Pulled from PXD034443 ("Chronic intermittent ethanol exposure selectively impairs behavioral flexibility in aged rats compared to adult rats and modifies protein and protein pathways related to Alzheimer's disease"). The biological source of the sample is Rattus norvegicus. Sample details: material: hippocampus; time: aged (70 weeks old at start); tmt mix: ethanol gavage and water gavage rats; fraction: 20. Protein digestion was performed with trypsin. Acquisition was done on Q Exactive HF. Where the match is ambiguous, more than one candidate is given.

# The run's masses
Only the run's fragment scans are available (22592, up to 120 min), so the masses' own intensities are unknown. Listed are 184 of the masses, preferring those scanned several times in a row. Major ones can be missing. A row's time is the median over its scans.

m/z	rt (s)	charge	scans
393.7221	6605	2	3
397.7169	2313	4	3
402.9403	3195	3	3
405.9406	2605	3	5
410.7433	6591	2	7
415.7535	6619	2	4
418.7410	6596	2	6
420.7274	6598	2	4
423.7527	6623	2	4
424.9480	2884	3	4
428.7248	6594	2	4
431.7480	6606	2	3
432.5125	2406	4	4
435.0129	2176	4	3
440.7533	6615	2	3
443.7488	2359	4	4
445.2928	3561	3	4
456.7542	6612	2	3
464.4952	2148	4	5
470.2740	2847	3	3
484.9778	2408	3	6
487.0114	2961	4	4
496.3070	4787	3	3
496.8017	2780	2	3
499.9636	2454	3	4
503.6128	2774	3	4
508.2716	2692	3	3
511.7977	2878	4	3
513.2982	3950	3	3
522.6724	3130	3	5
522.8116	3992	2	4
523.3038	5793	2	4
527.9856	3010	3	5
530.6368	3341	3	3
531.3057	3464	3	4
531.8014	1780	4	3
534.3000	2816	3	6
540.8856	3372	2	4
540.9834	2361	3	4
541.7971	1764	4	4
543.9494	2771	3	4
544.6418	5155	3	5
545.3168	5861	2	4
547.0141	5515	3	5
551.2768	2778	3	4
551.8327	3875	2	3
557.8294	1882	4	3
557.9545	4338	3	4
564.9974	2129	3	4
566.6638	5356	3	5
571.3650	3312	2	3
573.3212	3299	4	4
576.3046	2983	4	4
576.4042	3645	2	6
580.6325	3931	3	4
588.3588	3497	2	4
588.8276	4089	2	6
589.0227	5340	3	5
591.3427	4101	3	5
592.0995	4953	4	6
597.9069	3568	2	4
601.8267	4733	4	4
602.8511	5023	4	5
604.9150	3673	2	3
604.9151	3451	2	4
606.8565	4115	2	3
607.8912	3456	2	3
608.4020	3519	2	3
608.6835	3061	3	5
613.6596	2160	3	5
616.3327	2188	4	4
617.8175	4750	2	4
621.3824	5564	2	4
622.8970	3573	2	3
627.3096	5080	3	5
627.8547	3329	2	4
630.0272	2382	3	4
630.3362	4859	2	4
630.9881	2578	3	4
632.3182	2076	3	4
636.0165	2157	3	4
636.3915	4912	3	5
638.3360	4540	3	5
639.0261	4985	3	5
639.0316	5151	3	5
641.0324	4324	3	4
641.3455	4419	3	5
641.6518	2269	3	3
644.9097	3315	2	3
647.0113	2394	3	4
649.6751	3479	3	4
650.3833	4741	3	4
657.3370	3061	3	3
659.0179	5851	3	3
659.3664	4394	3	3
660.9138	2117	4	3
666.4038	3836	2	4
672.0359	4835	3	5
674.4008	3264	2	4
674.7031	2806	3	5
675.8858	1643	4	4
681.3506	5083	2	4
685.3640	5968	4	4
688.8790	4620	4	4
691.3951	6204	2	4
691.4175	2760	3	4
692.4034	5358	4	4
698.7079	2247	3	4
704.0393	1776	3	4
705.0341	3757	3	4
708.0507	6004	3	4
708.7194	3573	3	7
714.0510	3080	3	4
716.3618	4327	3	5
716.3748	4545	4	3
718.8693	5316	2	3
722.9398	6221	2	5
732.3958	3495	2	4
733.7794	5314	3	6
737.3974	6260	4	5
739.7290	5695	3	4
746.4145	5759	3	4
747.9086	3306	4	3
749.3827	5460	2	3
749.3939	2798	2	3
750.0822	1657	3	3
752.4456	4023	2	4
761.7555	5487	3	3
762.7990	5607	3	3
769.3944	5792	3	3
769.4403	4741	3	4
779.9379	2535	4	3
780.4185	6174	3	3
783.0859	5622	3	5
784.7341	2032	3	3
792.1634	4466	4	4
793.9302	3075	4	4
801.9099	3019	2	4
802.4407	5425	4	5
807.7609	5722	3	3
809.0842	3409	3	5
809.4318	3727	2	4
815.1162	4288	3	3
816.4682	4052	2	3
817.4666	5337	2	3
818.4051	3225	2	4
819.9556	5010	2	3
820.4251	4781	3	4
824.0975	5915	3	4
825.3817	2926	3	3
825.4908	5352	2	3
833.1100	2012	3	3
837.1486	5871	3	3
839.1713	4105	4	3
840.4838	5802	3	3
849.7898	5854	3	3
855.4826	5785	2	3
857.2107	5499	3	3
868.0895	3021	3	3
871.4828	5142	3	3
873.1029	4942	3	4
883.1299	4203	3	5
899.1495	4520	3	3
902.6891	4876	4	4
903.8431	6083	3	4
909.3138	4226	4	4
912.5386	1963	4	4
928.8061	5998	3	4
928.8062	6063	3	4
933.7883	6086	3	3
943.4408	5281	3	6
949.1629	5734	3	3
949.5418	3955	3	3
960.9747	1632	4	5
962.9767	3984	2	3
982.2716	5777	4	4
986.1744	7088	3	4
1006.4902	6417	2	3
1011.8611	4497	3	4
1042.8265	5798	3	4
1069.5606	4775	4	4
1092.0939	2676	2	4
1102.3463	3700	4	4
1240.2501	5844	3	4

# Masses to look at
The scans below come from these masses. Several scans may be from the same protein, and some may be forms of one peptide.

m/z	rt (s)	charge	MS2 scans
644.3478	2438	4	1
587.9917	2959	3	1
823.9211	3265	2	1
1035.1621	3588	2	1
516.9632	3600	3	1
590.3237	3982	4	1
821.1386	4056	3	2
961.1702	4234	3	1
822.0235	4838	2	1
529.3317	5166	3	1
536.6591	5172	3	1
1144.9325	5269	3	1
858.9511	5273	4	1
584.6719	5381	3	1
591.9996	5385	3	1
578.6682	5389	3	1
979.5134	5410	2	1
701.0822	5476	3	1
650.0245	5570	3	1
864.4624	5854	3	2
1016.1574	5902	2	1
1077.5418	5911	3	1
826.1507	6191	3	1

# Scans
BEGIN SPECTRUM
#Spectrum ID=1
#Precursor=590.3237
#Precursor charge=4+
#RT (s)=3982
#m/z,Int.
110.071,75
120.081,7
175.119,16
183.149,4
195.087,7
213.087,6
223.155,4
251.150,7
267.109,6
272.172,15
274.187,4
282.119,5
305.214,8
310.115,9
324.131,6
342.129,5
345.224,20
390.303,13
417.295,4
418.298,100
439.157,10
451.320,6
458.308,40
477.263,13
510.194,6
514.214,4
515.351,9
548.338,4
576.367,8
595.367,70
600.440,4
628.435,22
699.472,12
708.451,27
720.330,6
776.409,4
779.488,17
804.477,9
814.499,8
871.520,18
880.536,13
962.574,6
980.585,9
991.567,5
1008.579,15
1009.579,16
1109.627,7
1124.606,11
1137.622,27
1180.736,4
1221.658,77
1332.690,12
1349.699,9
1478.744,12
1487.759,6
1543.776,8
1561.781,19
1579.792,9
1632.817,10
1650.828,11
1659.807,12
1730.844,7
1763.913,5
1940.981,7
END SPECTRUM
Interpreted peaks: 175.119 = y(1) +R; 274.187 = y(2) +V; 345.224 = y(3) +A; 458.308 = y(4) +L; 595.367 = y(5) +H; 708.451 = y(6) +L; 779.488 = y(7) +A; 880.536 = y(8) +T; 1009.579 = y(9) +E; 1124.606 = y(10) +D; 1221.658 = y(11) +P; 1487.759 = y(13) +HE; 1659.807 = y(15) +N(deam)G; 1730.844 = y(16) +A; 1940.981 = y(18) +PL; 418.298 = b(1) +(tmtpro)-I; 515.351 = b(2) +P; 628.435 = b(3) +L; 699.472 = b(4) +A; 814.499 = b(5) +N(deam); 871.520 = b(6) +G; 1008.579 = b(7) +H; 1137.622 = b(8) +E; 1349.699 = b(10) +PD; 1478.744 = b(11) +E; 1579.792 = b(12) +T; 1650.828 = b(13) +A; 1763.913 = b(14) +L; 1561.781 = b(12)-H2O; 1632.817 = b(13)-H2O; 390.303 = a(1); 600.440 = a(3); 980.585 = a(7); 1109.627 = a(8); 195.087 = int. GH; 213.087 = int. PD; 223.155 = int. LH-CO; 251.150 = int. LH; 267.109 = int. HE; 310.115 = int. N(deam)GH; 324.131 = int. GHE; 342.129 = int. EPD; 439.157 = int. N(deam)GHE; 514.214 = int. PDETA; 110.071 = immonium H; 305.214 = whole tag
Sequence: (tmtpro)-IPLAN(deam)GHEPDETALHLAVR [very strong]

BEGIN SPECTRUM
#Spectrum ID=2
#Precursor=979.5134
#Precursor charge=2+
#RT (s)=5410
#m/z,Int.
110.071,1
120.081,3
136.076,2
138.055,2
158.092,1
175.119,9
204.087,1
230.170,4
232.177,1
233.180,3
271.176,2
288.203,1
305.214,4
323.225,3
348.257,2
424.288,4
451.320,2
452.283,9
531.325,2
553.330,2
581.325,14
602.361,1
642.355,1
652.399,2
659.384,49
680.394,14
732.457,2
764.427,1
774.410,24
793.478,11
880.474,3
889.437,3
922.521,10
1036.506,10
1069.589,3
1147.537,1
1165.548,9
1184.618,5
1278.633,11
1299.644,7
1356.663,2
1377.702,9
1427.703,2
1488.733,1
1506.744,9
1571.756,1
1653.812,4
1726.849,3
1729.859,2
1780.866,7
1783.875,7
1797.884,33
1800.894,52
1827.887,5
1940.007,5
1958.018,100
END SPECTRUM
Interpreted peaks: 175.119 = y(1) +R; 288.203 = y(2) +L; 531.325 = y(5) +GSV; 602.361 = y(6) +A; 659.384 = y(7) +G; 774.410 = y(8) +D; 889.437 = y(9) +D; 1036.506 = y(10) +F; 1165.548 = y(11) +E; 1278.633 = y(12) +I; 1377.702 = y(13) +V; 1506.744 = y(14) +E; 452.283 = b(1) +(tmtpro)-F; 581.325 = b(2) +E; 680.394 = b(3) +V; 793.478 = b(4) +I; 922.521 = b(5) +E; 1069.589 = b(6) +F; 1184.618 = b(7) +D; 1299.644 = b(8) +D; 1356.663 = b(9) +G; 1427.703 = b(10) +A; 1571.756 = b(12) +GS; 158.092 = y(1)-NH3; 271.176 = y(2)-NH3; 642.355 = y(7)-NH3; 1147.537 = y(11)-H2O; 1488.733 = y(14)-H2O; 424.288 = a(1); 553.330 = a(2); 652.399 = a(3); 1958.018 = parent; 120.081 = immonium F; 305.214 = whole tag
Sequence: (tmtpro)-FEVIEFDDGAGSVLR [very strong]

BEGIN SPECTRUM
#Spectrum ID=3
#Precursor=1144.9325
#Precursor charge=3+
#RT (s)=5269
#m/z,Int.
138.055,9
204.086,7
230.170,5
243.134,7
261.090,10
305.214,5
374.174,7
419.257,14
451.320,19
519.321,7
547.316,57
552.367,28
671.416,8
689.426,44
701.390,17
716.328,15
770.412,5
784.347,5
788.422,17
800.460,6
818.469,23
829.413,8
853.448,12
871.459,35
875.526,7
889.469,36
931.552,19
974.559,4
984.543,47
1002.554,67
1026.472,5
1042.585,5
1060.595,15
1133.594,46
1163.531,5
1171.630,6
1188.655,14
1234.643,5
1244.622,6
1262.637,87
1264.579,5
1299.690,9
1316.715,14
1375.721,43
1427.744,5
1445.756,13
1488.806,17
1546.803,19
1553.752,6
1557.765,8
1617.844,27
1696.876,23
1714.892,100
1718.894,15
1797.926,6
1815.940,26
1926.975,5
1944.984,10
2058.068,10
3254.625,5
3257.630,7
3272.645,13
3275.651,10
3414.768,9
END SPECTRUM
Interpreted peaks: 451.320 = y(1) +K(tmtpro); 552.367 = y(2) +T; 689.426 = y(3) +H; 818.469 = y(4) +E; 931.552 = y(5) +L; 1060.595 = y(6) +E; 1188.655 = y(7) +Q; 1316.715 = y(8) +Q; 1445.756 = y(9) +E; 1546.803 = y(10) +T; 1714.892 = y(12) +PA; 1944.984 = y(14) +ET; 2058.068 = y(15) +L; 419.257 = b(1) +(tmtpro)-N; 547.316 = b(2) +Q; 701.390 = b(4) +PG; 788.422 = b(5) +S; 889.469 = b(6) +T; 1002.554 = b(7) +L; 1133.594 = b(8) +M; 1262.637 = b(9) +E; 1375.721 = b(10) +I; 1488.806 = b(11) +L; 1617.844 = b(12) +E; 1718.894 = b(13) +T; 1815.940 = b(14) +P; 671.416 = y(3)-H2O; 800.460 = y(4)-H2O; 1042.585 = y(6)-H2O; 1171.630 = y(7)-NH3; 1299.690 = y(8)-NH3; 1427.744 = y(9)-H2O; 1696.876 = y(12)-H2O; 1926.975 = y(14)-H2O; 770.412 = b(5)-H2O; 871.459 = b(6)-H2O; 984.543 = b(7)-H2O; 1244.622 = b(9)-H2O; 1797.926 = b(14)-H2O; 519.321 = a(2); 974.559 = a(7); 1234.643 = a(9); 243.134 = int. EI; 261.090 = int. ME; 374.174 = int. LME; 305.214 = whole tag
Sequence: (tmtpro)-NQPGSTLMEILETPATEQQELEHTK(tmtpro) [very strong]

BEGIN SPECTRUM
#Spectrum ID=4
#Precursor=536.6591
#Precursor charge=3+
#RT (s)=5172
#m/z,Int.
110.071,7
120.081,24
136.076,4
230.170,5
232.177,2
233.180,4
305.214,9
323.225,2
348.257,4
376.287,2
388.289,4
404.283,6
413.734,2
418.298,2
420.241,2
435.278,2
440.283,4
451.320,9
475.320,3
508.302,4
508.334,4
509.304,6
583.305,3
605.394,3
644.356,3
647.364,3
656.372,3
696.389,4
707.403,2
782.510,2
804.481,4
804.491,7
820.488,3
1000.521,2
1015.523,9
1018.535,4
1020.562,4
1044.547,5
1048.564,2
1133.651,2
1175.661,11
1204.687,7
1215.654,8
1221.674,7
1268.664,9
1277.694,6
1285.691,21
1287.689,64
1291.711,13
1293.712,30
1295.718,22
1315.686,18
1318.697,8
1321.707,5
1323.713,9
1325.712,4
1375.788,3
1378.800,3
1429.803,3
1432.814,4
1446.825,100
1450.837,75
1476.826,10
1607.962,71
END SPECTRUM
Interpreted peaks: 451.320 = y(1) +K(tmtpro); 782.510 = y(4) +LFA; 1020.562 = y(6) +SE(na); 1133.651 = y(7) +I; 1204.687 = y(8) +A; 404.283 = b(1) +(tmtpro)-V; 475.320 = b(2) +A; 376.287 = a(1); 804.481 = parent 2+; 1607.962 = parent; 120.081 = immonium F; 305.214 = whole tag
Sequence: (tmtpro)-VAISELFAK(tmtpro) with a sodium ion in place of a proton (+21.982 Da); the site is not settled [weak]

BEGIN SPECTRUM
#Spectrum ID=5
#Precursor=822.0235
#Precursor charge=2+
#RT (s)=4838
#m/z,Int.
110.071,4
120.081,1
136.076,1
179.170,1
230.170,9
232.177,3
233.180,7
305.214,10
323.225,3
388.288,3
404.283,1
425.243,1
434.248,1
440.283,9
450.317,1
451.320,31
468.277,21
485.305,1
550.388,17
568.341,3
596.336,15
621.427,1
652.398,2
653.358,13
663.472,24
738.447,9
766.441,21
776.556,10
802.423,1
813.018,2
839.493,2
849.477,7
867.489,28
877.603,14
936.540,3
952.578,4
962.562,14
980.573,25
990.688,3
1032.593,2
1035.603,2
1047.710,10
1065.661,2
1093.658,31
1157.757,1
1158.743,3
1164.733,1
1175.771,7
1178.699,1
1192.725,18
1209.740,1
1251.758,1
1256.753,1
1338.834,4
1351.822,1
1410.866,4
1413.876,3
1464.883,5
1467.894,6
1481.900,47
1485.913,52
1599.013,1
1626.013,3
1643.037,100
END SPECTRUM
Interpreted peaks: 451.320 = y(1) +K(tmtpro); 550.388 = y(2) +V; 663.472 = y(3) +L; 776.556 = y(4) +I; 877.603 = y(5) +T; 990.688 = y(6) +L; 1047.710 = y(7) +G; 1175.771 = y(8) +Q; 468.277 = b(1) +(tmtpro)-Y; 596.336 = b(2) +Q; 653.358 = b(3) +G; 766.441 = b(4) +L; 867.489 = b(5) +T; 980.573 = b(6) +I; 1093.658 = b(7) +L; 1192.725 = b(8) +V; 1157.757 = y(8)-H2O; 1158.743 = y(8)-NH3; 849.477 = b(5)-H2O; 962.562 = b(6)-H2O; 440.283 = a(1); 568.341 = a(2); 738.447 = a(4); 839.493 = a(5); 952.578 = a(6); 1065.661 = a(7); 1164.733 = a(8); 813.018 = parent-H2O 2+; 1643.037 = parent; 136.076 = immonium Y; 305.214 = whole tag
Sequence: (tmtpro)-YQGLTILVK(tmtpro) [very strong]

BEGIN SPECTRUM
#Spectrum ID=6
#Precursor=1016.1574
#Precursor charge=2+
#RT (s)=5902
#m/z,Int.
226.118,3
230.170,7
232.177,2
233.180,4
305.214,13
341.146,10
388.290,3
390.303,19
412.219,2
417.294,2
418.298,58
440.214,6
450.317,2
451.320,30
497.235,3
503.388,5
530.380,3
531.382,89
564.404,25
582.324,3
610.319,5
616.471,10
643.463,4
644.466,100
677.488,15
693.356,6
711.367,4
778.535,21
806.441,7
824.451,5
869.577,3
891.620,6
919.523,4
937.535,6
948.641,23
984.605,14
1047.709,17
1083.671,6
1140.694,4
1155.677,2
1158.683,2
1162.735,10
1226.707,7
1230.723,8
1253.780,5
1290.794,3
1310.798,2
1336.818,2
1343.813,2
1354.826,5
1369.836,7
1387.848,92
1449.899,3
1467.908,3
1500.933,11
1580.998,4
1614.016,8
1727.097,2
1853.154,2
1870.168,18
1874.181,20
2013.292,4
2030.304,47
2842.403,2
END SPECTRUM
Interpreted peaks: 451.320 = y(1) +K(tmtpro); 564.404 = y(2) +L; 677.488 = y(3) +I; 778.535 = y(4) +T; 891.620 = y(5) +L; 948.641 = y(6) +G; 1047.709 = y(7) +V; 1162.735 = y(8) +D; 1290.794 = y(9) +Q; 1387.848 = y(10) +P; 1500.933 = y(11) +I; 1614.016 = y(12) +I; 418.298 = b(1) +(tmtpro)-I; 531.382 = b(2) +I; 644.466 = b(3) +I; 869.577 = b(5) +PQ; 984.605 = b(6) +D; 1083.671 = b(7) +V; 1140.694 = b(8) +G; 1253.780 = b(9) +L; 1354.826 = b(10) +T; 1467.908 = b(11) +I; 1580.998 = b(12) +L; 1369.836 = y(10)-H2O; 1336.818 = b(10)-H2O; 1449.899 = b(11)-H2O; 390.303 = a(1); 503.388 = a(2); 616.471 = a(3); 226.118 = int. PQ; 341.146 = int. PQD; 440.214 = int. PQDV; 497.235 = int. PQDVG; 610.319 = int. PQDVGL; 305.214 = whole tag
Sequence: (tmtpro)-IIIPQDVGLTILK(tmtpro) [very strong]

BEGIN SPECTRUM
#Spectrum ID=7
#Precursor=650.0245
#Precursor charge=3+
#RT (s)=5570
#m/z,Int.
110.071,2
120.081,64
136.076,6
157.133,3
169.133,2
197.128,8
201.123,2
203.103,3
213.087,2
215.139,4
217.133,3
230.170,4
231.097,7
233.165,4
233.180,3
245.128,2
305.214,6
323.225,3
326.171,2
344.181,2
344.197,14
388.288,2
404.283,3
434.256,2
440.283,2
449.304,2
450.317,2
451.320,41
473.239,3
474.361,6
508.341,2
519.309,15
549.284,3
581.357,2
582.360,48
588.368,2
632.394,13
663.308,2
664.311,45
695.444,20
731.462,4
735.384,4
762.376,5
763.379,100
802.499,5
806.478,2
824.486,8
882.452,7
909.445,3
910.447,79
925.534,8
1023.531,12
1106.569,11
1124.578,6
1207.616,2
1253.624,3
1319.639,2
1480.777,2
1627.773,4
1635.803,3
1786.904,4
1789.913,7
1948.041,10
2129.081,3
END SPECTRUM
Interpreted peaks: 451.320 = y(1) +K(tmtpro); 582.360 = y(2) +M; 695.444 = y(3) +L; 824.486 = y(4) +E; 925.534 = y(5) +T; 434.256 = b(1) +(tmtpro)-E; 549.284 = b(2) +D; 664.311 = b(3) +D; 763.379 = b(4) +V; 910.447 = b(5) +F; 1023.531 = b(6) +L; 1124.578 = b(7) +T; 1253.624 = b(8) +E; 806.478 = y(4)-H2O; 1106.569 = b(7)-H2O; 735.384 = a(4); 882.452 = a(5); 197.128 = int. LT-H2O; 203.103 = int. TE-CO; 213.087 = int. TE-H2O; 215.139 = int. LT; 231.097 = int. TE; 326.171 = int. LTE-H2O; 344.181 = int. LTE; 120.081 = immonium F; 305.214 = whole tag
Sequence: (tmtpro)-EDDVFLTELMK(tmtpro) [very strong]

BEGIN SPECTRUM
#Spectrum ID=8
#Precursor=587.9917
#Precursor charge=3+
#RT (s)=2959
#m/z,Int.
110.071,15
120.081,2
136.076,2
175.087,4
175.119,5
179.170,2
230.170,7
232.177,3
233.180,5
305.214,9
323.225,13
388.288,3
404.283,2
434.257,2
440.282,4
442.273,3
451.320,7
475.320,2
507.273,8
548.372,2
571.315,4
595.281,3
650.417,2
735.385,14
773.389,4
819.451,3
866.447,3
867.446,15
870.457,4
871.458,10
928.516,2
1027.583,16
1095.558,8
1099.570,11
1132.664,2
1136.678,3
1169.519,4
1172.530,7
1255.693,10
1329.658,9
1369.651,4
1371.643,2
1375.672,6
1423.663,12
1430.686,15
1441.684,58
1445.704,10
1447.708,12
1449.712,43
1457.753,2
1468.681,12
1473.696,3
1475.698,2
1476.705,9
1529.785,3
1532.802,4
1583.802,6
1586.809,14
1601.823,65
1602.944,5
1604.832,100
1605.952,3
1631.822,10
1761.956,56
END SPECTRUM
Interpreted peaks: none made
Sequence: unidentified

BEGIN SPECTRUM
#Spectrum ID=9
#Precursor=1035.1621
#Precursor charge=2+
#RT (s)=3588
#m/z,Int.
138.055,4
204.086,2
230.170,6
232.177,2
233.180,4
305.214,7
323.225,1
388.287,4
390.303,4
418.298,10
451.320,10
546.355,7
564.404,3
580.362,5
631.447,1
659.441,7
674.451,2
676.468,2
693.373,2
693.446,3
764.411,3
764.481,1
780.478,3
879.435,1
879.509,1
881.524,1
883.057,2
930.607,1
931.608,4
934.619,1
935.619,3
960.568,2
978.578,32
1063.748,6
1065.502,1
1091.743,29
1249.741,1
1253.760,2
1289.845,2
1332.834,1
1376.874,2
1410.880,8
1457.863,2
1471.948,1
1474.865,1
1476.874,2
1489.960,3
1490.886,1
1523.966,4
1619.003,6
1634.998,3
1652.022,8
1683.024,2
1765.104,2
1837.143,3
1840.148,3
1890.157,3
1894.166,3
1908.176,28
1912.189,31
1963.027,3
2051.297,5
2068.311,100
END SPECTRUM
Interpreted peaks: 451.320 = y(1) +K(tmtpro); 580.362 = y(2) +E; 693.446 = y(3) +I; 780.478 = y(4) +S; 881.524 = y(5) +T; 978.578 = y(6) +P; 1410.880 = y(7) +K(tmtpro); 1523.966 = y(8) +L; 1652.022 = y(9) +Q; 418.298 = b(1) +(tmtpro)-I; 546.355 = b(2) +Q; 659.441 = b(3) +L; 1091.743 = b(4) +K(tmtpro); 1289.845 = b(6) +PT; 1376.874 = b(7) +S; 1489.960 = b(8) +I; 1619.003 = b(9) +E; 960.568 = y(6)-H2O; 1634.998 = y(9)-NH3; 1471.948 = b(8)-H2O; 390.303 = a(1); 631.447 = a(3); 1063.748 = a(4); 674.451 = int. QLK(tmtpro); 305.214 = whole tag
Sequence: (tmtpro)-IQLK(tmtpro)PTSIEK(tmtpro) [very strong]

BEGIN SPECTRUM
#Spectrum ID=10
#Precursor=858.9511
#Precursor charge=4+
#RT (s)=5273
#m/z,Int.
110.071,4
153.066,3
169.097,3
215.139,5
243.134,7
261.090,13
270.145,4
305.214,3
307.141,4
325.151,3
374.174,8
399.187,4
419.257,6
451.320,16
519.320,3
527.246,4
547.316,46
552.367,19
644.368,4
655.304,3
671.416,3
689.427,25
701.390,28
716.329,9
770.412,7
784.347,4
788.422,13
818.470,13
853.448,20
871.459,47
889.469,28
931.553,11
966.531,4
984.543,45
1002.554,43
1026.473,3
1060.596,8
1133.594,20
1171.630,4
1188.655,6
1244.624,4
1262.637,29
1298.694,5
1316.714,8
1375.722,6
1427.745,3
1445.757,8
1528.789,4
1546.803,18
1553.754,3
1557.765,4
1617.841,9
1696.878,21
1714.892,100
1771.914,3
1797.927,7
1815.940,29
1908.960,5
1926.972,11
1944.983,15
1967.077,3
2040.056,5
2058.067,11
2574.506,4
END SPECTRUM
Same neutral mass as scan 3, at another charge and at about the same time. The peaks in common include that scan's y(6), y(7), y(8), y(9), y(10), y(12), y(14) and y(15).
Interpreted peaks: 451.320 = y(1) +K(tmtpro); 552.367 = y(2) +T; 689.427 = y(3) +H; 818.470 = y(4) +E; 931.553 = y(5) +L; 1060.596 = y(6) +E; 1188.655 = y(7) +Q; 1316.714 = y(8) +Q; 1445.757 = y(9) +E; 1546.803 = y(10) +T; 1714.892 = y(12) +PA; 1944.983 = y(14) +ET; 2058.067 = y(15) +L; 419.257 = b(1) +(tmtpro)-N; 547.316 = b(2) +Q; 644.368 = b(3) +P; 701.390 = b(4) +G; 788.422 = b(5) +S; 889.469 = b(6) +T; 1002.554 = b(7) +L; 1133.594 = b(8) +M; 1262.637 = b(9) +E; 1375.722 = b(10) +I; 1617.841 = b(12) +LE; 1815.940 = b(14) +TP; 671.416 = y(3)-H2O; 1171.630 = y(7)-NH3; 1298.694 = y(8)-H2O; 1427.745 = y(9)-H2O; 1528.789 = y(10)-H2O; 1696.878 = y(12)-H2O; 1926.972 = y(14)-H2O; 2040.056 = y(15)-H2O; 770.412 = b(5)-H2O; 871.459 = b(6)-H2O; 984.543 = b(7)-H2O; 1244.624 = b(9)-H2O; 1797.927 = b(14)-H2O; 519.320 = a(2); 169.097 = int. PA; 215.139 = int. TL; 243.134 = int. EI; 261.090 = int. ME; 270.145 = int. TPA; 374.174 = int. LME; 399.187 = int. ETPA; 527.246 = int. PATEQ; 655.304 = int. PATEQQ; 110.071 = immonium H; 305.214 = whole tag
Sequence: (tmtpro)-NQPGSTLMEILETPATEQQELEHTK(tmtpro) [very strong]

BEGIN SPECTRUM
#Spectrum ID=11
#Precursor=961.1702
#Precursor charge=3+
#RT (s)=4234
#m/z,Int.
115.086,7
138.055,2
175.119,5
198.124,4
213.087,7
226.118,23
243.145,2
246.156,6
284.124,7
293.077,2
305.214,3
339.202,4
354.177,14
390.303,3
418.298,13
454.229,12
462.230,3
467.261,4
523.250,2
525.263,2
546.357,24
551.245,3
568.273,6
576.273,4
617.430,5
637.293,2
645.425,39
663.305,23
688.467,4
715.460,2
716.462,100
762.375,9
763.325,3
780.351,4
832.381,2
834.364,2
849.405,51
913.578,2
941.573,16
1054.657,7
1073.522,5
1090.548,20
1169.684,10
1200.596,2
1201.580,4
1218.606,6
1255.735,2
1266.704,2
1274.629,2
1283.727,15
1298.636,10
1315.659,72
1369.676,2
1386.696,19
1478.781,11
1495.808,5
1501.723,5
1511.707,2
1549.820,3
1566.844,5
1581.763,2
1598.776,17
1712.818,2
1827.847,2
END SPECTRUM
Interpreted peaks: 175.119 = y(1) +R; 246.156 = y(2) +A; 462.230 = y(4) +SE; 576.273 = y(5) +N; 663.305 = y(6) +S; 762.375 = y(7) +V; 849.405 = y(8) +S; 1090.548 = y(10) +QI; 1218.606 = y(11) +Q; 1315.659 = y(12) +P; 1386.696 = y(13) +A; 1501.723 = y(14) +D; 1598.776 = y(15) +P; 1712.818 = y(16) +N; 1827.847 = y(17) +D; 418.298 = b(1) +(tmtpro)-I; 546.357 = b(2) +Q; 645.425 = b(3) +V; 716.462 = b(4) +A; 941.573 = b(6) +PQ; 1054.657 = b(7) +L; 1169.684 = b(8) +D; 1283.727 = b(9) +N; 1495.808 = b(11) +PD; 1566.844 = b(12) +A; 832.381 = y(8)-NH3; 1073.522 = y(10)-NH3; 1200.596 = y(11)-H2O; 1201.580 = y(11)-NH3; 1298.636 = y(12)-NH3; 1369.676 = y(13)-NH3; 1581.763 = y(15)-NH3; 1266.704 = b(9)-NH3; 1478.781 = b(11)-NH3; 1549.820 = b(12)-NH3; 390.303 = a(1); 617.430 = a(3); 688.467 = a(4); 913.578 = a(6); 1255.735 = a(9); 198.124 = int. PQ-CO; 213.087 = int. PD; 226.118 = int. PQ; 284.124 = int. PDA; 339.202 = int. PQL; 354.177 = int. PQQ; 454.229 = int. PQLD; 467.261 = int. PQQI; 568.273 = int. PQLDN; 637.293 = int. PDAPQQ; 305.214 = whole tag
Sequence: (tmtpro)-IQVAPQLDNPDAPQQISVSNSEAR [very strong]

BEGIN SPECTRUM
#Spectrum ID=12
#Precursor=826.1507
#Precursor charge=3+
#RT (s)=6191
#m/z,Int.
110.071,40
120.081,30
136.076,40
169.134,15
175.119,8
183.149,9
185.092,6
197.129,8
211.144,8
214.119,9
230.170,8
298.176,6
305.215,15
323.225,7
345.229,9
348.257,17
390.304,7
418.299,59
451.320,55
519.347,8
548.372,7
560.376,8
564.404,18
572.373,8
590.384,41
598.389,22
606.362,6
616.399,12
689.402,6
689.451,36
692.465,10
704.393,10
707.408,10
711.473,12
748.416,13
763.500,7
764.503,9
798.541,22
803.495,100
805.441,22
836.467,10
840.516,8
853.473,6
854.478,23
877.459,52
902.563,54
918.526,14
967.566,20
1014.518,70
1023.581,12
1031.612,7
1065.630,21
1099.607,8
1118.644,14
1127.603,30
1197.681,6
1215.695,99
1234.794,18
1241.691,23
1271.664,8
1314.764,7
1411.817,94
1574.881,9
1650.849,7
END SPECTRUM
Interpreted peaks: 175.119 = y(1) +R; 704.393 = y(6); 805.441 = y(7) +T; 918.526 = y(8) +L; 1031.612 = y(9) +L; 1118.644 = y(10) +S; 1215.695 = y(11) +P; 1314.764 = y(12) +V; 1411.817 = y(13) +P; 1574.881 = y(14) +Y; 418.299 = b(1) +(tmtpro)-L; 519.347 = b(2) +T; 590.384 = b(3) +A; 689.451 = b(4) +V; 803.495 = b(5) +N; 902.563 = b(6) +V; 1065.630 = b(7) +Y; 1197.681 = y(11)-H2O; 572.373 = b(3)-H2O; 390.304 = a(1); 169.134 = int. PV-CO; 185.092 = int. PS; 197.129 = int. PV; 214.119 = int. VN; 298.176 = int. PSL; 136.076 = immonium Y; 305.215 = whole tag
Sequence: (tmtpro)-LTAVNVYPVPSLLTSLELSR [very strong]
Likely interfering peptide: (tmtpro)-DNTIEHLLPLFLAQLK(tmtpro) (3+, m/z 825.16): 451.320 = y(1); 564.404 = y(2); 692.465 = y(3); 748.416 = b(4); 763.500 = y(4); 877.459 = b(5); 1014.518 = b(6); 1127.603 = b(7)

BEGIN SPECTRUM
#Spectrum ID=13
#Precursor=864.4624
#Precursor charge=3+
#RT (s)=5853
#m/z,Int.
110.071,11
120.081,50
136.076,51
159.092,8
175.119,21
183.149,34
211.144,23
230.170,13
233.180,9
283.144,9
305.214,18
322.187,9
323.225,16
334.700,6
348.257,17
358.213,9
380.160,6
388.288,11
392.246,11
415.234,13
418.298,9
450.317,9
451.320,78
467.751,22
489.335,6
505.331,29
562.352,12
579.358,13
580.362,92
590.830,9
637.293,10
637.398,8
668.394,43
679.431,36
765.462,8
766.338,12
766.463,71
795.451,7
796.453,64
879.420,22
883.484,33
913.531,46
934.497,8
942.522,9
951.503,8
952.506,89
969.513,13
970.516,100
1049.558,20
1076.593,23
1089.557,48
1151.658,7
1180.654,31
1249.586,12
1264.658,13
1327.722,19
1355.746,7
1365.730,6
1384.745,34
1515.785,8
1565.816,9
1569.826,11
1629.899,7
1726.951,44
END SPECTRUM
Interpreted peaks: 451.320 = y(1) +K(tmtpro); 580.362 = y(2) +E; 679.431 = y(3) +V; 766.463 = y(4) +S; 913.531 = y(5) +F; 1076.593 = y(6) +Y; 1264.658 = y(8) +GM; 392.246 = b(1) +(tmtpro)-S; 505.331 = b(2) +L; 668.394 = b(3) +Y; 796.453 = b(4) +Q; 883.484 = b(5) +S; 970.516 = b(6) +S; 1180.654 = b(8) +PL; 1327.722 = b(9) +F; 1384.745 = b(10) +G; 1515.785 = b(11) +M; 562.352 = y(2)-H2O; 952.506 = b(6)-H2O; 1049.558 = b(7)-H2O; 942.522 = a(6); 183.149 = int. PL-CO; 211.144 = int. PL; 358.213 = int. PLF; 415.234 = int. PLFG; 120.081 = immonium F; 136.076 = immonium Y; 305.214 = whole tag
Sequence: (tmtpro)-SLYQSSPLFGMYFSVEK(tmtpro) [moderate]; (tmtpro)-SIYQSSPLFGMYFSVEK(tmtpro) [very weak]
Leucine and isoleucine cannot be told apart here.

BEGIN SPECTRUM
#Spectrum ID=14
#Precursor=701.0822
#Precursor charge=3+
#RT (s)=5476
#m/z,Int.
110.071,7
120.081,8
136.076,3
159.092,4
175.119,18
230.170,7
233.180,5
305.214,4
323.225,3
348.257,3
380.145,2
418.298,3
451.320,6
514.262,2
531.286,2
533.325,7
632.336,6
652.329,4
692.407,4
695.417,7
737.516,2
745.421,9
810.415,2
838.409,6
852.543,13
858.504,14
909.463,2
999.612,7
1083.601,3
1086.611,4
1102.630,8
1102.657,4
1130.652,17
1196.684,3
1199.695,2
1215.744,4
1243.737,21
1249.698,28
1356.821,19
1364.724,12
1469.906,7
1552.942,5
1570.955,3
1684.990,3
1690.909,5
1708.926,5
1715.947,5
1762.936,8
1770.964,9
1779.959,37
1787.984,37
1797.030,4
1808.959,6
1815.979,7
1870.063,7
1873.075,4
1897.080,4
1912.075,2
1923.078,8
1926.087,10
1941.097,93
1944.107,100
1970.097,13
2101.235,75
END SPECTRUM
Interpreted peaks: 175.119 = y(1) +R; 531.286 = y(4) +NLE; 632.336 = y(5) +T; 745.421 = y(6) +L; 858.504 = y(7) +L; 1102.630 = y(9) +MI; 1249.698 = y(10) +F; 1364.724 = y(11) +D; 737.516 = b(1) +(tmtpro)-K(tmtpro); 852.543 = b(2) +D; 999.612 = b(3) +F; 1130.652 = b(4) +M; 1243.737 = b(5) +I; 1356.821 = b(6) +L; 1469.906 = b(7) +L; 1570.955 = b(8) +T; 1684.990 = b(9) +N; 514.262 = y(4)-NH3; 1552.942 = b(8)-H2O; 1102.657 = a(4); 1215.744 = a(5); 2101.235 = parent; 120.081 = immonium F; 305.214 = whole tag
Sequence: (tmtpro)-K(tmtpro)DFMILLTNLER [very strong]

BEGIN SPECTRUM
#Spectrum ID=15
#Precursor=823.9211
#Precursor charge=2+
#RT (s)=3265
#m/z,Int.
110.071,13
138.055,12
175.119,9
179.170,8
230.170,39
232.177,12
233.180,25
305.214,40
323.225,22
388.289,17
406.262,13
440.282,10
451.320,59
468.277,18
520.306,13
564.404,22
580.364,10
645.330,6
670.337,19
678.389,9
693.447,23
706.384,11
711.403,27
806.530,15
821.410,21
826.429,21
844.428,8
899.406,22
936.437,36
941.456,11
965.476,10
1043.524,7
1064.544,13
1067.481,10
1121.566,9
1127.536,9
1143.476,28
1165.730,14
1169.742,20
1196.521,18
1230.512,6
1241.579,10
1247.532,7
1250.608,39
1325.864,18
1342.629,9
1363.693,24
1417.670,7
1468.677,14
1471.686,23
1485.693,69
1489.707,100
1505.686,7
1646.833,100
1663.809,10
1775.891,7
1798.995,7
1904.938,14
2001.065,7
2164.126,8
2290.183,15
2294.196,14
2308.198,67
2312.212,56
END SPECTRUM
Interpreted peaks: 451.320 = y(1) +K(tmtpro); 580.364 = y(2) +E; 711.403 = y(3) +M; 826.429 = y(4) +D; 941.456 = y(5) +D; 1127.536 = y(6) +W; 1241.579 = y(7) +N; 406.262 = b(1) +(tmtpro)-T; 520.306 = b(2) +N; 706.384 = b(3) +W; 821.410 = b(4) +D; 936.437 = b(5) +D; 1067.481 = b(6) +M; 1196.521 = b(7) +E; 678.389 = a(3); 1646.833 = parent; 305.214 = whole tag
Sequence: (tmtpro)-TNWDDMEK(tmtpro) [very strong]

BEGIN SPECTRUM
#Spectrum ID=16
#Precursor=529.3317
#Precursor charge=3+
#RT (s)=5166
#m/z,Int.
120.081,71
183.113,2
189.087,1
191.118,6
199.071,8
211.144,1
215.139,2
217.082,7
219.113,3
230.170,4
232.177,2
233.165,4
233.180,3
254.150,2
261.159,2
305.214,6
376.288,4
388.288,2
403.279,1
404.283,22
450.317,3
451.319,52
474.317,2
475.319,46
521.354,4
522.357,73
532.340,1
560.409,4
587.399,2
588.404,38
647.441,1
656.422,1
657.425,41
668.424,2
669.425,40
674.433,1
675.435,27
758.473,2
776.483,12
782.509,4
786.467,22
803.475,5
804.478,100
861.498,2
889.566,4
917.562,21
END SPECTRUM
Interpreted peaks: 451.319 = y(1) +K(tmtpro); 522.357 = y(2) +A; 669.425 = y(3) +F; 782.509 = y(4) +L; 404.283 = b(1) +(tmtpro)-V; 475.319 = b(2) +A; 588.404 = b(3) +I; 675.435 = b(4) +S; 804.478 = b(5) +E; 917.562 = b(6) +L; 657.425 = b(4)-H2O; 786.467 = b(5)-H2O; 376.288 = a(1); 560.409 = a(3); 647.441 = a(4); 776.483 = a(5); 889.566 = a(6); 189.087 = int. SE-CO; 191.118 = int. FA-CO; 199.071 = int. SE-H2O; 217.082 = int. SE; 219.113 = int. FA; 233.165 = int. LF-CO; 261.159 = int. LF; 120.081 = immonium F; 305.214 = whole tag
Sequence: (tmtpro)-VAISELFAK(tmtpro) [very strong]

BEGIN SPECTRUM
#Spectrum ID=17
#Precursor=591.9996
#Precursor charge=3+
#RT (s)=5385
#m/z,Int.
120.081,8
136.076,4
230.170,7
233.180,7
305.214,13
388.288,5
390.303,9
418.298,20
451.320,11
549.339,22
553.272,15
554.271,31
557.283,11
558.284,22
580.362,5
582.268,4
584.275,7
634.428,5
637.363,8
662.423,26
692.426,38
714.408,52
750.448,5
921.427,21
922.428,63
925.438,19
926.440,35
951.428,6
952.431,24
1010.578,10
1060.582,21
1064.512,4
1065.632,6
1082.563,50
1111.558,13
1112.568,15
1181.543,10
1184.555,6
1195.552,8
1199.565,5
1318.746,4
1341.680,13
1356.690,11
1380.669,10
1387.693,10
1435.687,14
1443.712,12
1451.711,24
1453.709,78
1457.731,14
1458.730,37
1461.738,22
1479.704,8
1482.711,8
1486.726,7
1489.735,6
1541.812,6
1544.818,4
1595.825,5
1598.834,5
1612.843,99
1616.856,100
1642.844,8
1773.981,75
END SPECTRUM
Interpreted peaks: 451.320 = y(1) +K(tmtpro); 692.426 = y(4) +PSG; 1112.568 = y(7) +PWD(na); 1356.690 = y(9) +ML; 418.298 = b(1) +(tmtpro)-I; 549.339 = b(2) +M; 662.423 = b(3) +L; 1082.563 = b(6) +PWD(na); 390.303 = a(1); 634.428 = a(3); 1773.981 = parent; 305.214 = whole tag
Sequence: (tmtpro)-IMLPWDPSGK(tmtpro) with a sodium ion in place of a proton (+21.982 Da); the site is not settled [strong]

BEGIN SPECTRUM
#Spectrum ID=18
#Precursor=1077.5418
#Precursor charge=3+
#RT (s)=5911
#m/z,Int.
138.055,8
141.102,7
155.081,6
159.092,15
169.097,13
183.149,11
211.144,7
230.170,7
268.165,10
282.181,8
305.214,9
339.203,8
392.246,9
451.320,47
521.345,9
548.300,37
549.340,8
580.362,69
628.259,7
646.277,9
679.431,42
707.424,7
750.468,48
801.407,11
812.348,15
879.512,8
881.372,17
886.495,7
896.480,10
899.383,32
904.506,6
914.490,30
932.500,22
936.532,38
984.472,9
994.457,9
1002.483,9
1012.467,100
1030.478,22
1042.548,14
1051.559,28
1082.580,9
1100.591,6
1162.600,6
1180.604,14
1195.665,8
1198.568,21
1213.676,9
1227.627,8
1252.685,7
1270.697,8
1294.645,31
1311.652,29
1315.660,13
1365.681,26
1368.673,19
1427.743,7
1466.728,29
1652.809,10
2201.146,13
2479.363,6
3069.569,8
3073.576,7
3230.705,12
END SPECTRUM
Interpreted peaks: 451.320 = y(1) +K(tmtpro); 580.362 = y(2) +E; 679.431 = y(3) +V; 750.468 = y(4) +A; 879.512 = y(5) +E; 936.532 = y(6) +G; 1051.559 = y(7) +D; 1180.604 = y(8) +E; 1294.645 = y(9) +N; 1365.681 = y(10) +A; 1466.728 = y(11) +T; 1652.809 = y(12) +W; 2201.146 = y(18); 392.246 = b(1) +(tmtpro)-S; 646.277 = b(3) +SS(ph); 1030.478 = b(7); 1198.568 = b(9) +PA; 1311.652 = b(10) +L; 1368.673 = b(11) +G; 1162.600 = y(8)-H2O; 548.300 = b(3)-H3PO4; 812.348 = b(5)-H2O; 899.383 = b(6)-H2O; 932.500 = b(7)-H3PO4; 1012.467 = b(7)-H2O; 1100.591 = b(9)-H3PO4; 1213.676 = b(10)-H3PO4; 1270.697 = b(11)-H3PO4; 1002.483 = a(7); 141.102 = int. PA-CO; 155.081 = int. GP; 169.097 = int. PA; 183.149 = int. LP-CO; 211.144 = int. LP; 268.165 = int. LGP; 282.181 = int. LPA; 339.203 = int. PALG; 549.340 = int. PALGPL; 159.092 = immonium W; 305.214 = whole tag
Sequence: (tmtpro)-SSS(ph)PSSLPALGPLWTANEDGEAVEK(tmtpro) [weak]; (tmtpro)-SS(ph)SPSSLPALGPLWTANEDGEAVEK(tmtpro) [weak]
Localization is not certain.

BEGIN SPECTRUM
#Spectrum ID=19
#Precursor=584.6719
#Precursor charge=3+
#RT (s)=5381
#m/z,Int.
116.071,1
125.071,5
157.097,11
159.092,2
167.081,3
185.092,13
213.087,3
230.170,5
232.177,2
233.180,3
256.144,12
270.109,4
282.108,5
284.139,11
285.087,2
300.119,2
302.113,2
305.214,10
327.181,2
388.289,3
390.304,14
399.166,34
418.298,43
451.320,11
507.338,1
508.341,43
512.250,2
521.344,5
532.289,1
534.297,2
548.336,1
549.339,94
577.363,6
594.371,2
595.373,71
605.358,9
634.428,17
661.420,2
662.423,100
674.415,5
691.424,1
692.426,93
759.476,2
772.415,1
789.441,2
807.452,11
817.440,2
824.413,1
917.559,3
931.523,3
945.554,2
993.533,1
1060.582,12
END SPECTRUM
Relative to scan 17, this peptide measures about 21.98 Da lighter. Recurring here: scan 17's b(1), b(2), b(3), y(1) and y(4). Moved by the same mass: scan 17's b(6) to 1060.582.
Interpreted peaks: 451.320 = y(1) +K(tmtpro); 508.341 = y(2) +G; 595.373 = y(3) +S; 692.426 = y(4) +P; 807.452 = y(5) +D; 993.533 = y(6) +W; 418.298 = b(1) +(tmtpro)-I; 549.339 = b(2) +M; 662.423 = b(3) +L; 759.476 = b(4) +P; 945.554 = b(5) +W; 1060.582 = b(6) +D; 577.363 = y(3)-H2O; 674.415 = y(4)-H2O; 789.441 = y(5)-H2O; 390.304 = a(1); 521.344 = a(2); 634.428 = a(3); 917.559 = a(5); 157.097 = int. PS-CO; 167.081 = int. PS-H2O; 185.092 = int. PS; 213.087 = int. DP; 256.144 = int. PW-CO; 282.108 = int. DPS-H2O; 284.139 = int. PW; 300.119 = int. DPS; 302.113 = int. WD; 399.166 = int. PWD; 512.250 = int. LPWD; 159.092 = immonium W; 305.214 = whole tag
Sequence: (tmtpro)-IMLPWDPSGK(tmtpro) [very strong]

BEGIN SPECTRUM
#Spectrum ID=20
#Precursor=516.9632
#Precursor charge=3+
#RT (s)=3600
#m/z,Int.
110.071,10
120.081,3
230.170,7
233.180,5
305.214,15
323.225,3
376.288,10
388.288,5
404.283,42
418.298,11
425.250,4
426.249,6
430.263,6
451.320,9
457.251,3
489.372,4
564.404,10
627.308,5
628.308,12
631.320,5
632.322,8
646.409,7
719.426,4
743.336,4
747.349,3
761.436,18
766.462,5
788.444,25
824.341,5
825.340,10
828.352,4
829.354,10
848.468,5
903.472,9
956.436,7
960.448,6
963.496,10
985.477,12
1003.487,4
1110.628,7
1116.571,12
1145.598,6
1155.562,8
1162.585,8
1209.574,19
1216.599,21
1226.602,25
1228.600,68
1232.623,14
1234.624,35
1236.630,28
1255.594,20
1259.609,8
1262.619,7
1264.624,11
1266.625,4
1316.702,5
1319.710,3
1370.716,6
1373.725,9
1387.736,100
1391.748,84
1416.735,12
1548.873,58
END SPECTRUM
Interpreted peaks: 451.320 = y(1) +K(tmtpro); 564.404 = y(2) +L; 788.444 = y(4) +SD(na); 903.472 = y(5) +D; 1145.598 = y(7) +LE; 404.283 = b(1) +(tmtpro)-V; 646.409 = b(3) +LE; 761.436 = b(4) +D; 848.468 = b(5) +S; 985.477 = b(6) +D(na); 376.288 = a(1); 489.372 = a(2); 1548.873 = parent; 305.214 = whole tag
Sequence: (tmtpro)-VLEDSDLK(tmtpro) plus a sodium ion in place of a proton (+21.982 Da), site not determined [strong]

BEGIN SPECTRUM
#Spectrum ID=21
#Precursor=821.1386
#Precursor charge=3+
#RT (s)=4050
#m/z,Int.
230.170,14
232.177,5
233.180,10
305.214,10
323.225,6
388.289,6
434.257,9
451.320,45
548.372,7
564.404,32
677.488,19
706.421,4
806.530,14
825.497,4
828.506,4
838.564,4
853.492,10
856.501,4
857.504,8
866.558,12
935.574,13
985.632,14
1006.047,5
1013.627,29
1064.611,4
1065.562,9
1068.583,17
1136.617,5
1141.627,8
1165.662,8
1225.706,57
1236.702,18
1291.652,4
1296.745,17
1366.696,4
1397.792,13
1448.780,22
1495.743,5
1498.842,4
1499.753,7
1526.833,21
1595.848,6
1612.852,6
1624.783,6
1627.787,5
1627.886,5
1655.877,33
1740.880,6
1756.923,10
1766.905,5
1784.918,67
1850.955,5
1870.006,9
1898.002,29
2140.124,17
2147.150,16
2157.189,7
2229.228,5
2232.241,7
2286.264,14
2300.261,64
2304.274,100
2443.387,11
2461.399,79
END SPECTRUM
Interpreted peaks: 451.320 = y(1) +K(tmtpro); 564.404 = y(2) +L; 677.488 = y(3) +L; 806.530 = y(4) +E; 935.574 = y(5) +E; 1064.611 = y(6) +E; 1165.662 = y(7) +T; 1236.702 = y(8) +A; 1448.780 = y(10) +PD; 1595.848 = y(11) +F; 434.257 = b(1) +(tmtpro)-E; 866.558 = b(2) +K(tmtpro); 1013.627 = b(3) +F; 1225.706 = b(5) +PD; 1296.745 = b(6) +A; 1397.792 = b(7) +T; 1526.833 = b(8) +E; 1655.877 = b(9) +E; 1784.918 = b(10) +E; 1898.002 = b(11) +L; 1006.047 = b(12) 2+ +L; 1766.905 = b(10)-H2O; 838.564 = a(2); 985.632 = a(3); 1498.842 = a(8); 1627.886 = a(9); 1756.923 = a(10); 1870.006 = a(11); 2461.399 = parent; 305.214 = whole tag
Sequence: (tmtpro)-EK(tmtpro)FPDATEEELLK(tmtpro) [very strong]

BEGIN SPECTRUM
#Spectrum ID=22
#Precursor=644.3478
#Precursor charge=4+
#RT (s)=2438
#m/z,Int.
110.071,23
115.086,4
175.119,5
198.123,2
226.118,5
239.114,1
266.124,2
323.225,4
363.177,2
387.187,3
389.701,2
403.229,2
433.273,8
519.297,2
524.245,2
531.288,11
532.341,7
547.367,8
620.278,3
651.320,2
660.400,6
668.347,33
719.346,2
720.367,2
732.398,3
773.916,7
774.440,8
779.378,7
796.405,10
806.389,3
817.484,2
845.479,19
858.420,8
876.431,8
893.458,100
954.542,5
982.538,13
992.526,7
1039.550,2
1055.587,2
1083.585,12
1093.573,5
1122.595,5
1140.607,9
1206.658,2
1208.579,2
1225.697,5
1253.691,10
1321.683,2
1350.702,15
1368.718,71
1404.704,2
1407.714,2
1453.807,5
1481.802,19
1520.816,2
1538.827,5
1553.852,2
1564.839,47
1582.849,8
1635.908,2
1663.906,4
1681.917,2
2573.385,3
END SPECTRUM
Interpreted peaks: 175.119 = y(1) +R; 403.229 = y(3) +EV; 531.288 = y(4) +Q; 668.347 = y(5) +H; 796.405 = y(6) +Q; 893.458 = y(7) +P; 992.526 = y(8) +V; 1093.573 = y(9) +T; 1206.658 = y(10) +L; 1321.683 = y(11) +D; 433.273 = b(1) +(tmtpro)-Q; 532.341 = b(2) +V; 660.400 = b(3) +Q; 774.440 = b(4) +N; 845.479 = b(5) +A; 982.538 = b(6) +H; 1083.585 = b(7) +T; 1140.607 = b(8) +G; 1253.691 = b(9) +L; 1368.718 = b(10) +D; 1481.802 = b(11) +L; 1582.849 = b(12) +T; 1681.917 = b(13) +V; 651.320 = y(5)-NH3; 779.378 = y(6)-NH3; 389.701 = y(6)-H2O 2+; 876.431 = y(7)-NH3; 1122.595 = b(8)-H2O; 1350.702 = b(10)-H2O; 732.398 = b(11)-H2O 2+; 1564.839 = b(12)-H2O; 1663.906 = b(13)-H2O; 817.484 = a(5); 954.542 = a(6); 1055.587 = a(7); 1225.697 = a(9); 1453.807 = a(11); 198.123 = int. PQ-CO; 226.118 = int. PQ; 239.114 = int. HT; 266.124 = int. QH; 363.177 = int. PQH; 387.187 = int. TGLD; 620.278 = int. PQHQE; 719.346 = int. PQHQEV; 110.071 = immonium H
Sequence: (tmtpro)-QVQNAHTGLDLTVPQHQEVR [very strong]

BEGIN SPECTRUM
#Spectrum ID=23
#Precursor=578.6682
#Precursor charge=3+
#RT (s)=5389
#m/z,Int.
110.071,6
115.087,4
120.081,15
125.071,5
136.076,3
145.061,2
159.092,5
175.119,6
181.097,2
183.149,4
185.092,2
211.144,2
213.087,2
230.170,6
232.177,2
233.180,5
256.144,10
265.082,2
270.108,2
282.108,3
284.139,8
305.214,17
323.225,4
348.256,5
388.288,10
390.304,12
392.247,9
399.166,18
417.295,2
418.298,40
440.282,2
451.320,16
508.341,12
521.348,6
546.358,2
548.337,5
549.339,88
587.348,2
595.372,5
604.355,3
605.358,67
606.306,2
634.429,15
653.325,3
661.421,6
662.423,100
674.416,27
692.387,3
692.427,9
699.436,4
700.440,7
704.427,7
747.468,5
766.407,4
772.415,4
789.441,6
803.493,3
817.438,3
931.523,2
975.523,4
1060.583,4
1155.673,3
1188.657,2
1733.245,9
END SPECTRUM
Against scan 19, this peptide measures about 18.01 Da lighter. Shared peaks include that scan's b(1), b(2), b(3), y(1), y(2), y(3) and y(4). Moved by the same mass: scan 19's y(5) to 789.441, y(6) to 975.523.
Interpreted peaks: 451.320 = y(1) +K(tmtpro); 508.341 = y(2) +G; 595.372 = y(3) +S; 692.427 = y(4) +P; 789.441 = y(5) +D(-h2o); 975.523 = y(6) +W; 418.298 = b(1) +(tmtpro)-I; 549.339 = b(2) +M; 662.423 = b(3) +L; 674.416 = y(4)-H2O; 772.415 = y(5)-NH3; 390.304 = a(1); 521.348 = a(2); 634.429 = a(3); 145.061 = int. SG; 183.149 = int. LP-CO; 185.092 = int. PS; 211.144 = int. LP; 256.144 = int. PW-CO; 282.108 = int. D(-h2o)PS; 284.139 = int. PW; 159.092 = immonium W; 305.214 = whole tag
Sequence: (tmtpro)-IMLPWD(-h2o)PSGK(tmtpro) [weak]; (tmtpro)-IMLPWDPS(-h2o)GK(tmtpro) [very weak]
Localization is not certain.

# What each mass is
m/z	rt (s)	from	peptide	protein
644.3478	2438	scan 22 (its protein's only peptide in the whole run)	(tmtpro)-QVQNAHTGLDLTVPQHQEVR	HCLS1-binding protein 3 (A6HAL7) (rests on one peptide)
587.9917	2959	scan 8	unknown	-
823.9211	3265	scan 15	(tmtpro)-TNWDDMEK(tmtpro)	Actg1 (or a close relative)
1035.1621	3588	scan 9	(tmtpro)-IQLK(tmtpro)PTSIEK(tmtpro)	Gmppb
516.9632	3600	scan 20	(tmtpro)-VLEDSDLK(tmtpro) plus a sodium ion in place of a proton (+21.982 Da), site not determined	Hspa5
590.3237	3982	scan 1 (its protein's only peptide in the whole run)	(tmtpro)-IPLAN(deam)GHEPDETALHLAVR	Asap2 (rests on one peptide)
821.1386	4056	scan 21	(tmtpro)-EK(tmtpro)FPDATEEELLK(tmtpro)	Iqgap2
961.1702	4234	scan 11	(tmtpro)-IQVAPQLDNPDAPQQISVSNSEAR	Lama2
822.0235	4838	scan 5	(tmtpro)-YQGLTILVK(tmtpro)	Grin1
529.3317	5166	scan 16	(tmtpro)-VAISELFAK(tmtpro)	Ncl
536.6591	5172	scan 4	(tmtpro)-VAISELFAK(tmtpro), carrying a sodium ion in place of a proton (+21.982 Da) at an undetermined site (only a guess)	Ncl, if the peptide is right
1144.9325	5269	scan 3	(tmtpro)-NQPGSTLMEILETPATEQQELEHTK(tmtpro)	Iqgap2
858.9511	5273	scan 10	(tmtpro)-NQPGSTLMEILETPATEQQELEHTK(tmtpro)	Iqgap2
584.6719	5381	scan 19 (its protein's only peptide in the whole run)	(tmtpro)-IMLPWDPSGK(tmtpro)	Rps3 (rests on one peptide)
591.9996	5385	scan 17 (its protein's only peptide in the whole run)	(tmtpro)-IMLPWDPSGK(tmtpro) plus a sodium ion in place of a proton (+21.982 Da), site not determined	Rps3 (rests on one peptide)
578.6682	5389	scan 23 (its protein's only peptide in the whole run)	(tmtpro)-IMLPWD(-h2o)PSGK(tmtpro) (uncertain)	Rps3, if the peptide is right (rests on one peptide)
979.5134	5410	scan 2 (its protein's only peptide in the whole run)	(tmtpro)-FEVIEFDDGAGSVLR	Ptprf (rests on one peptide)
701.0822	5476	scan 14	(tmtpro)-K(tmtpro)DFMILLTNLER	Lama2
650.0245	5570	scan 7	(tmtpro)-EDDVFLTELMK(tmtpro)	Ankfy1
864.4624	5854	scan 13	(tmtpro)-SLYQSSPLFGMYFSVEK(tmtpro) (I or L uncertain)	Mtarc2
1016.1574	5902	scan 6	(tmtpro)-IIIPQDVGLTILK(tmtpro)	Hspa12a
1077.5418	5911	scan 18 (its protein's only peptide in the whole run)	(tmtpro)-SSS(ph)PSSLPALGPLWTANEDGEAVEK(tmtpro) (site uncertain)	Gigyf1 (rests on one peptide)
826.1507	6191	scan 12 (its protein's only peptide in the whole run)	(tmtpro)-LTAVNVYPVPSLLTSLELSR	Phlpp2 (rests on one peptide)

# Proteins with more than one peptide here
- Scans 3, 10 and 21: 2 peptides of IQ motif containing GTPase activating protein 2 (Iqgap2, A0A8I6AM38). These scans cover residues 1086-1098 and 1313-1337 of its 1575 residues.
- Scans 11 and 14: 2 peptides of Laminin subunit alpha 2 (Lama2, A0A8I5ZPP7). These scans cover residues 639-662 and 759-770 of its 3203 residues.